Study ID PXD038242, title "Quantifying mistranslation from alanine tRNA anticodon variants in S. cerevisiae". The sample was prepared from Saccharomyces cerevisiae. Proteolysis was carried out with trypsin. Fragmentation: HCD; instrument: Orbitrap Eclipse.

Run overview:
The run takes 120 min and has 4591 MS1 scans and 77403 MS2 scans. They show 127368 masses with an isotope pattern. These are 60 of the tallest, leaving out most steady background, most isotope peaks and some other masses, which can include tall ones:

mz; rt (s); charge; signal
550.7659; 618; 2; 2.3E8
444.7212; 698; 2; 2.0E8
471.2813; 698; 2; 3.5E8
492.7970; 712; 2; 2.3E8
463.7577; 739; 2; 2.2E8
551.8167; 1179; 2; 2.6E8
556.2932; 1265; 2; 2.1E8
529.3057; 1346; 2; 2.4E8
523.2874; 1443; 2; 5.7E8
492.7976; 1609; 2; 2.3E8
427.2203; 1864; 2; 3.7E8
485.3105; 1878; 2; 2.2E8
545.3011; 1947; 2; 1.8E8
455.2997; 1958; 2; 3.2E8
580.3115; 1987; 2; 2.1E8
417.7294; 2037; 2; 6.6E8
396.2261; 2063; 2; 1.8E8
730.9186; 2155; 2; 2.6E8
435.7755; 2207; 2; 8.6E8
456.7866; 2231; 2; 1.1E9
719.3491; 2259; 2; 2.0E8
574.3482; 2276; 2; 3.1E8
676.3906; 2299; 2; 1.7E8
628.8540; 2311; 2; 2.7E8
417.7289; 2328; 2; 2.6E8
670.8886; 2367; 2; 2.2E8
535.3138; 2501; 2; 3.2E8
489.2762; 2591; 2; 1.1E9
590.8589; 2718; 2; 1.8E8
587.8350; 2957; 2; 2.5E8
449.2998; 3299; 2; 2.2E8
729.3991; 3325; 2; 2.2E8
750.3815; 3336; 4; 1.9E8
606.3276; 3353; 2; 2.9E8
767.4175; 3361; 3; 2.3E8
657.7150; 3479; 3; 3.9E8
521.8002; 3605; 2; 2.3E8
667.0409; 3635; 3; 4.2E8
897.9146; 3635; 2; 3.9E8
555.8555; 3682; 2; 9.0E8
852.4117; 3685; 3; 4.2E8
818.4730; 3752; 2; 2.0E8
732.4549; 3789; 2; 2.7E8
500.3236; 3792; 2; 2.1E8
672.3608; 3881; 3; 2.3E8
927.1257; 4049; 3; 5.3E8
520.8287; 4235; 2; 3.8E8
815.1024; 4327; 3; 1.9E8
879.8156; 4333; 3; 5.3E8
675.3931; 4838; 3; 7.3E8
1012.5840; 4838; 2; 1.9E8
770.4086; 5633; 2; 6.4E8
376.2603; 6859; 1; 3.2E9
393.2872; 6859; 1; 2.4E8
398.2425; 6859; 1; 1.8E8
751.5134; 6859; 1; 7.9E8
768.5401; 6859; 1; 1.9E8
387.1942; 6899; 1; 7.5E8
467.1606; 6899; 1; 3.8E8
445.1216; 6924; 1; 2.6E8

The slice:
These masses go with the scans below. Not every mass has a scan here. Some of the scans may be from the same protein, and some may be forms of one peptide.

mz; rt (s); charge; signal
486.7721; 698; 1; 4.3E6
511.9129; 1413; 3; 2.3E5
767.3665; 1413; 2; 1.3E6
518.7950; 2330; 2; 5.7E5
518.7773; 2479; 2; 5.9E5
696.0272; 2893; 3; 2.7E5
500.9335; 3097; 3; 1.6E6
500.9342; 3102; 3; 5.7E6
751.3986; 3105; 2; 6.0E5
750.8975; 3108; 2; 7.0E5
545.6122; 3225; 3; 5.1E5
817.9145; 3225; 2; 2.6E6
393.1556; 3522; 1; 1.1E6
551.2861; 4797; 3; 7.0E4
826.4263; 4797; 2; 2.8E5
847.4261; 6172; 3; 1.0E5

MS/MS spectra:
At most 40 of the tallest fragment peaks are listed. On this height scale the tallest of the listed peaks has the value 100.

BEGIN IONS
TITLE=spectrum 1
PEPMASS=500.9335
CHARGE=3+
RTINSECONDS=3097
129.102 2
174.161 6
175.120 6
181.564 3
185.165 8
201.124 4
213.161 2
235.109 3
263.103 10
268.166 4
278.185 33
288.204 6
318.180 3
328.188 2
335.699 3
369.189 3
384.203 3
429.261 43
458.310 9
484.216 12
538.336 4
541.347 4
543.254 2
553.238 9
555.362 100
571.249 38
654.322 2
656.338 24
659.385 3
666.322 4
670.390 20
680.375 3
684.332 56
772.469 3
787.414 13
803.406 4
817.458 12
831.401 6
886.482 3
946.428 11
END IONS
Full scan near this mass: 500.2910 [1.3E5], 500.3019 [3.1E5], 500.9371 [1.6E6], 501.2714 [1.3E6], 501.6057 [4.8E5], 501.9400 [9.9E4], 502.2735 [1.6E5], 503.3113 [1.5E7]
Top hit: RPDDSLFDPK(+42.01)LR
Estimated confidence: secure
From: Delta(7)-sterol 5(6)-desaturase ERG3 (ERG3, P32353)
Peak annotations: y1 at 175.120; y2 at 288.204; y3 at 458.310; y4 at 555.362; y4++ at 278.185; y5 at 670.390; y5++ at 335.699; y6 at 817.458; b3 at 369.189; b4 at 484.216; b5 at 571.249; b6 at 684.332; b7 at 831.401; b8 at 946.428; y4-NH3 at 538.336; b5-H2O at 553.238; b6-H2O at 666.322; a5 at 543.254; a6 at 656.338; a7 at 803.406; internal SL at 201.124; internal FD-CO at 235.109; internal FD at 263.103; internal PK(+42.01) at 268.166
Likely also present: IVDMGLVPR, 2+, precursor 500.29. Ions: b2 at 213.161; b3 at 328.188; y5 at 541.347; y7 at 787.414; y8 at 886.482

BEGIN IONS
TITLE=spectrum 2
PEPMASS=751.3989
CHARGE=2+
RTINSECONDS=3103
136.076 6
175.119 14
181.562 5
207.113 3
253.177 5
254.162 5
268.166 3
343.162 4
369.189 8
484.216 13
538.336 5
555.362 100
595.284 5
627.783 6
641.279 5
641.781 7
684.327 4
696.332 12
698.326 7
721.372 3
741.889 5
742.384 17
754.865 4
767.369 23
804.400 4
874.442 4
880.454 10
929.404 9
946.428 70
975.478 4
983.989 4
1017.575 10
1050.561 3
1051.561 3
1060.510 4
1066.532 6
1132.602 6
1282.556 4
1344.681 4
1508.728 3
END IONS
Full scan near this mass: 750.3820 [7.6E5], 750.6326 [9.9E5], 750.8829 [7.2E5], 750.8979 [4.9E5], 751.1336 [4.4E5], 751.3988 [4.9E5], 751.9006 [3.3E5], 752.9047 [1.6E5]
Top hit: RPDDSLFDPK(+42.01)LR as its M+1 isotope
Estimated confidence: secure
From: Delta(7)-sterol 5(6)-desaturase ERG3 (ERG3, P32353)
Peak annotations: y1 at 175.119; y4 at 555.362; y8 at 1017.575; y9 at 1132.602; y11 at 1344.681; b2 at 254.162; b3 at 369.189; b4 at 484.216; b6 at 684.327; b8 at 946.428; y4-NH3 at 538.336; b8-NH3 at 929.404; p-H2O++ at 741.889; p-NH3++ at 742.384; internal PK(+42.01) at 268.166

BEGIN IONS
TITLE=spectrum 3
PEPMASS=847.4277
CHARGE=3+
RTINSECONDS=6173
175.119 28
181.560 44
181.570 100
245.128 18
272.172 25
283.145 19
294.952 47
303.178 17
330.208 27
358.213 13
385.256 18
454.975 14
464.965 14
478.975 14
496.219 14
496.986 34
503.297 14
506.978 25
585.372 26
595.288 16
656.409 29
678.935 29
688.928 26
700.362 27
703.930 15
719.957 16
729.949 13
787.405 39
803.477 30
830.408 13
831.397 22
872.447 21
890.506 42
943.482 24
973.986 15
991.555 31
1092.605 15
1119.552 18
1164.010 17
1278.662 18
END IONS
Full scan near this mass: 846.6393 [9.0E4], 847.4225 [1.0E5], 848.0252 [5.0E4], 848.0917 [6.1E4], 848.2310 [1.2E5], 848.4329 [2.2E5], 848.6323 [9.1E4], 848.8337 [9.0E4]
Top hit: FYGQVPFLFDM(+15.99)STTSFASLLPR
Estimated confidence: secure
From: Delta(7)-sterol 5(6)-desaturase ERG3 (ERG3, P32353)
Peak annotations: y1 at 175.119; y2 at 272.172; y3 at 385.256; y5 at 585.372; y6 at 656.409; y7 at 803.477; y8 at 890.506; y9 at 991.555; y10 at 1092.605; b4 at 496.219; b5 at 595.288; a2 at 283.145; internal PFL at 358.213

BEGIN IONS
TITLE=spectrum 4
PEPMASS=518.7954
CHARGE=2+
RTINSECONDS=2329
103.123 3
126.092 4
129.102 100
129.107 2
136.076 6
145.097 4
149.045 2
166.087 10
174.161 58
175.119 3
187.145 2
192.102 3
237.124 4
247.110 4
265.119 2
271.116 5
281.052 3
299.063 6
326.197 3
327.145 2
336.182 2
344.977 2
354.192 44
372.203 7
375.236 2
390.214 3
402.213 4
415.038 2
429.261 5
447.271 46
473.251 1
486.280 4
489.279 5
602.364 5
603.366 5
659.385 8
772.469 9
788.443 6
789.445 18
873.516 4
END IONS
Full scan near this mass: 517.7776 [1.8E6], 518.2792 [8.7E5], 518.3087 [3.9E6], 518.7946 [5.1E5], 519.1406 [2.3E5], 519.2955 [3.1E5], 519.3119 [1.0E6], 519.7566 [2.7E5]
Top hit: YTLK(+42.01)NLSR
Estimated confidence: probable
From: Vacuolar basic amino acid transporter 1 (VBA1, Q04301)
Peak annotations: y1 at 175.119; y3 at 375.236; y4 at 489.279; y5 at 659.385; y6 at 772.469; y7 at 873.516; b2 at 265.119; b2-H2O at 247.110; a2 at 237.124; imm. K(ac)-NH3 at 126.092; imm. Y at 136.076

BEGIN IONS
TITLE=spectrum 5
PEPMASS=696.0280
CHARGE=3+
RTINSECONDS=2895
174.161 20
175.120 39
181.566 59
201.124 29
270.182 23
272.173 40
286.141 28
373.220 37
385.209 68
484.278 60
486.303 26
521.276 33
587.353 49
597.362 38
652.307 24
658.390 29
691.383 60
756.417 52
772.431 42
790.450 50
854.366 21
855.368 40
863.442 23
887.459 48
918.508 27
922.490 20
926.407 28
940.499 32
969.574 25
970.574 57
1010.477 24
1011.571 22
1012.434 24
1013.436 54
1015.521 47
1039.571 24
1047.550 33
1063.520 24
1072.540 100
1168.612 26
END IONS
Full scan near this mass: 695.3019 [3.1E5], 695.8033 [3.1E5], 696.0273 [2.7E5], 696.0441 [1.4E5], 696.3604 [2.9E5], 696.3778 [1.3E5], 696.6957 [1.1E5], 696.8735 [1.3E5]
Top hit: K(+42.01)NSETRKDQIPM(+15.99)NITPR
Estimated confidence: outside chance
Close rivals: KNSETRK(+42.01)DQIPM(+15.99)NITPR, outside chance
These differ only in where the modification sits.
From: Serine/threonine-protein kinase KIN82 (KIN82, P25341), if the peptide is right
Peak annotations, taking the likeliest candidate: y1 at 175.120; y2 at 272.173; y3 at 373.220; y4 at 486.303; y8-NH3 at 940.499

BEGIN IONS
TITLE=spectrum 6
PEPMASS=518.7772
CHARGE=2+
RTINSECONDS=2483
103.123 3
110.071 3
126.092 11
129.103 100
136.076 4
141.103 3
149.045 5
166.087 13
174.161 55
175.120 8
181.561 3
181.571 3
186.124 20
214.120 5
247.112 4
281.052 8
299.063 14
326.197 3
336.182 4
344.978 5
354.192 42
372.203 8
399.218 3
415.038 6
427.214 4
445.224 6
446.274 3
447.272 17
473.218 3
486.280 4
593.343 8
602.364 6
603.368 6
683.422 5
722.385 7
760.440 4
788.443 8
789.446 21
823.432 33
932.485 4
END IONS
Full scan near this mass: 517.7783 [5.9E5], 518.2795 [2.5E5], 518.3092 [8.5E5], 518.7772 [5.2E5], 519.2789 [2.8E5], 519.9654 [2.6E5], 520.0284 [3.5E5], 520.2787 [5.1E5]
Top hit: NVTEFSIAR
Estimated confidence: secure
From: Vacuolar basic amino acid transporter 1 (VBA1, Q04301)
Peak annotations: y1 at 175.120; y4 at 446.274; y5 at 593.343; y6 at 722.385; y7 at 823.432; b2 at 214.120; a2 at 186.124

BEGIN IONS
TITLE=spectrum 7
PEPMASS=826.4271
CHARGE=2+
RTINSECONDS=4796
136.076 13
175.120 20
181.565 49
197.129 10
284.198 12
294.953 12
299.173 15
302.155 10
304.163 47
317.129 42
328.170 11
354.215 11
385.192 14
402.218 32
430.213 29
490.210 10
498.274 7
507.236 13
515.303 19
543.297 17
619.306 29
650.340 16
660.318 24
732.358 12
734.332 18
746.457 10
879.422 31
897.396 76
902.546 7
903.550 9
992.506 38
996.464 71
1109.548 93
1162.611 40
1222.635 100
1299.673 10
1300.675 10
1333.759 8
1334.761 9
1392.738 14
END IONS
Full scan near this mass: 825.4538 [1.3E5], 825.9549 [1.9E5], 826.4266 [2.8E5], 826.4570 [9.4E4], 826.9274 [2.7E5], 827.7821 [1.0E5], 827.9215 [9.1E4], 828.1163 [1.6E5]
Top hit: GAMGIILVYDVTDER
Estimated confidence: secure
From: Ras-related protein SEC4 (SEC4, P07560)
Peak annotations: y1 at 175.120; y2 at 304.163; y5 at 619.306; y6 at 734.332; y7 at 897.396; y8 at 996.464; y9 at 1109.548; y10 at 1222.635; y12 at 1392.738; b4 at 317.129; b5 at 430.213; b6 at 543.297; a5 at 402.218; a6 at 515.303; internal GII at 284.198; internal MGI at 302.155; imm. Y at 136.076

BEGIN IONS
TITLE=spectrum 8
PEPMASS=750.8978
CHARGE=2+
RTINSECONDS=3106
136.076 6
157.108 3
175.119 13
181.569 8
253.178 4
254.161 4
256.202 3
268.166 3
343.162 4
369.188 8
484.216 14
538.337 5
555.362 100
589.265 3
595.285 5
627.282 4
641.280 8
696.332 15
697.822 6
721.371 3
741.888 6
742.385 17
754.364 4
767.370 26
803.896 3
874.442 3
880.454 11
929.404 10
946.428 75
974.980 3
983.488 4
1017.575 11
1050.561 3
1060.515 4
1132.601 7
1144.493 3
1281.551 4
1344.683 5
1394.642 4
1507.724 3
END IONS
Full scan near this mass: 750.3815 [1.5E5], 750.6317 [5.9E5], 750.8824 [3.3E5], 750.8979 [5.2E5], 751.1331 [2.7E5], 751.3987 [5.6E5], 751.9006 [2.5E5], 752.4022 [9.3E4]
Same neutral mass as scan 1, in a different charge state and at about the same time. Recurring here: scan 1's b3, b4, b8, y1 and y4.
Top hit: RPDDSLFDPK(+42.01)LR
Estimated confidence: secure
From: Delta(7)-sterol 5(6)-desaturase ERG3 (ERG3, P32353)
Peak annotations: y1 at 175.119; y4 at 555.362; y8 at 1017.575; y9 at 1132.601; y11 at 1344.683; b2 at 254.161; b3 at 369.188; b4 at 484.216; b8 at 946.428; y1-H2O at 157.108; y4-NH3 at 538.337; b8-NH3 at 929.404; p-H2O++ at 741.888; p-NH3++ at 742.385; internal PK(+42.01) at 268.166

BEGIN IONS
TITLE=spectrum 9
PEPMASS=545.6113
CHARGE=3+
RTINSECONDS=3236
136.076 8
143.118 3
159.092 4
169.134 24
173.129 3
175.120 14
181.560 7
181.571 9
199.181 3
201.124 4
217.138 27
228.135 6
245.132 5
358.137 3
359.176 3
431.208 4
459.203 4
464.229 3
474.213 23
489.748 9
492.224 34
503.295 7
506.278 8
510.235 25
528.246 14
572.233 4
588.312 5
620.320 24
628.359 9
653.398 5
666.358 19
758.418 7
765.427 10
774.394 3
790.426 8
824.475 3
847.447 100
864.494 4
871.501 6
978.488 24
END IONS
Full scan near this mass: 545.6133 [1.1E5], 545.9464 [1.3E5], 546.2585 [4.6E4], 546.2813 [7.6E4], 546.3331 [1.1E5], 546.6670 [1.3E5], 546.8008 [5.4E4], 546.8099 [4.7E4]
Top hit: NQDVDAQVVYNTLR
Estimated confidence: probable
From: ER membrane protein complex subunit 2 (EMC2, P47133)
Peak annotations: y1 at 175.120; y4 at 503.295; y5 at 666.358; y6 at 765.427; y7 at 864.494; b3 at 358.137; b5 at 572.233; imm. Y at 136.076

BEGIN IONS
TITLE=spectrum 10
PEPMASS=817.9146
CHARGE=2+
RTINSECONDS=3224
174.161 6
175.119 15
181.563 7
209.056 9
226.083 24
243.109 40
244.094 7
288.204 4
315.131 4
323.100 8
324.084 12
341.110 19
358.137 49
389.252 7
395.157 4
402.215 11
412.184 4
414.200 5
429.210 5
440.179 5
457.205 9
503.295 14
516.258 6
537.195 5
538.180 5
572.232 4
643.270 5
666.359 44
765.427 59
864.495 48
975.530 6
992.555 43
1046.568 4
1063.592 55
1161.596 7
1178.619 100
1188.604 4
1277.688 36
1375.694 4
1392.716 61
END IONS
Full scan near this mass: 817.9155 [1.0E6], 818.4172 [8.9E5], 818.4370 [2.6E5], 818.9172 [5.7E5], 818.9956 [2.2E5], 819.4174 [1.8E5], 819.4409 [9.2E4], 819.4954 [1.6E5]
Same neutral mass as scan 9, in a different charge state and at about the same time. Recurring here: scan 9's b3, b5, y1, y4, y5, y6 and y7.
Top hit: NQDVDAQVVYNTLR
Estimated confidence: secure
From: ER membrane protein complex subunit 2 (EMC2, P47133)
Peak annotations: y1 at 175.119; y2 at 288.204; y3 at 389.252; y4 at 503.295; y5 at 666.359; y6 at 765.427; y7 at 864.495; y8 at 992.555; y9 at 1063.592; y10 at 1178.619; y11 at 1277.688; y12 at 1392.716; b2 at 243.109; b3 at 358.137; b4 at 457.205; b5 at 572.232; b6 at 643.270; y8-NH3 at 975.530; y9-NH3 at 1046.568; y10-NH3 at 1161.596; y12-NH3 at 1375.694; b2-NH3 at 226.083; b3-NH3 at 341.110; b4-NH3 at 440.179; a4 at 429.210; internal QD at 244.094; internal DAQ at 315.131; internal VDAQ at 414.200

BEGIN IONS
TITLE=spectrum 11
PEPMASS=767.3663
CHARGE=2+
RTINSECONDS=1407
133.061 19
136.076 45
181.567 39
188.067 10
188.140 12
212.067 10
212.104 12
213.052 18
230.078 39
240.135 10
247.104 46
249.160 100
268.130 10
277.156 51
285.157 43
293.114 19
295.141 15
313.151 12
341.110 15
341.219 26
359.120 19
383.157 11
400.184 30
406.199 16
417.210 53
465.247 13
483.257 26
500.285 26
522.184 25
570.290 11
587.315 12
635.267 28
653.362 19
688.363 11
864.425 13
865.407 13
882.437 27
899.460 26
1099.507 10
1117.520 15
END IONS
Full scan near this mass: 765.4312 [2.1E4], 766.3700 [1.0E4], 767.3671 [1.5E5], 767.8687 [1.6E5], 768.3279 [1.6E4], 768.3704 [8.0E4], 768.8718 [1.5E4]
Top hit: IYENDPNTK(+42.01)K(+42.01)NN
Estimated confidence: probable
From: Delta(7)-sterol 5(6)-desaturase ERG3 (ERG3, P32353)
Peak annotations: y1 at 133.061; y2 at 247.104; y3 at 417.210; y4 at 587.315; y5 at 688.363; y7 at 899.460; b2 at 277.156; b3 at 406.199; b5 at 635.267; b9 at 1117.520; y2-NH3 at 230.078; y3-NH3 at 400.184; y4-NH3 at 570.290; y7-NH3 at 882.437; b9-H2O at 1099.507; a2 at 249.160; internal PN at 212.104; internal K(+42.01)N at 285.157; internal YE at 293.114; internal PNT-H2O at 295.141; internal PNT at 313.151; internal END-H2O at 341.110; internal K(+42.01)K(+42.01) at 341.219; internal END at 359.120; internal PNTK(+42.01) at 483.257; internal YEND at 522.184; internal PNTK(+42.01)K(+42.01) at 653.362; imm. Y at 136.076

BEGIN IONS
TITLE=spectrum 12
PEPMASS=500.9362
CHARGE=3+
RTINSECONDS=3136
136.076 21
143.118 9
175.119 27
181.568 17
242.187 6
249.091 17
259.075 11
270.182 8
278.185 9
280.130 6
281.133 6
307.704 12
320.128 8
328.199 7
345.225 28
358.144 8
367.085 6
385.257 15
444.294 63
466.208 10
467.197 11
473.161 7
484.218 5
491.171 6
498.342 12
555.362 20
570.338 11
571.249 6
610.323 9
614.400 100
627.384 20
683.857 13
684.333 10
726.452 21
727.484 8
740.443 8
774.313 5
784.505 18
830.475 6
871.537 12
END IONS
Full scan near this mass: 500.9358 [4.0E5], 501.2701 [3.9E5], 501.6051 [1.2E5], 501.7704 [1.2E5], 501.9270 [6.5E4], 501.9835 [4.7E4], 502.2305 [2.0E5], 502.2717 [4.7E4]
Same neutral mass and time as scan 1, whose b4, b5, b6, y4 and y4++ recur. So it is probably the same peptide, although on its own this scan gives no match.
Top hit: no peptide assigned

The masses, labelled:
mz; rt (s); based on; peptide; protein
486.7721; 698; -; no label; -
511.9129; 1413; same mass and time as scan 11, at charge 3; IYENDPNTK(+42.01)K(+42.01)NN; ERG3
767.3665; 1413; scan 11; IYENDPNTK(+42.01)K(+42.01)NN; ERG3
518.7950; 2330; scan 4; YTLK(+42.01)NLSR; VBA1
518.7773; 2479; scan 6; NVTEFSIAR; VBA1
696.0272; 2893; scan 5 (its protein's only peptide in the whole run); K(+42.01)NSETRKDQIPM(+15.99)NITPR (only a guess); KIN82, if the peptide is right (rests on one peptide)
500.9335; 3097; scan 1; RPDDSLFDPK(+42.01)LR; ERG3
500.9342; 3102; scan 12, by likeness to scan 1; RPDDSLFDPK(+42.01)LR; ERG3
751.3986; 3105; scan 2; RPDDSLFDPK(+42.01)LR as its M+1 isotope; ERG3
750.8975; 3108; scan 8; RPDDSLFDPK(+42.01)LR; ERG3
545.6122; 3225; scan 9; NQDVDAQVVYNTLR; EMC2
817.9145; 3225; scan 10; NQDVDAQVVYNTLR; EMC2
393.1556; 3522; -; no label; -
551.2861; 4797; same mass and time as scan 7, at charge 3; GAMGIILVYDVTDER; SEC4
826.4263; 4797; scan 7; GAMGIILVYDVTDER; SEC4
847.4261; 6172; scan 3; FYGQVPFLFDM(+15.99)STTSFASLLPR; ERG3

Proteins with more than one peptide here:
- Scans 1, 2, 3, 8 and 11: 3 peptides of Delta(7)-sterol 5(6)-desaturase ERG3 (ERG3, P32353). These scans cover residues 65-86, 315-326 and 354-365 of its 365 residues.
- Scans 4 and 6: 2 peptides of Vacuolar basic amino acid transporter 1 (VBA1, Q04301). These scans cover residues 123-131 and 225-232 of its 562 residues.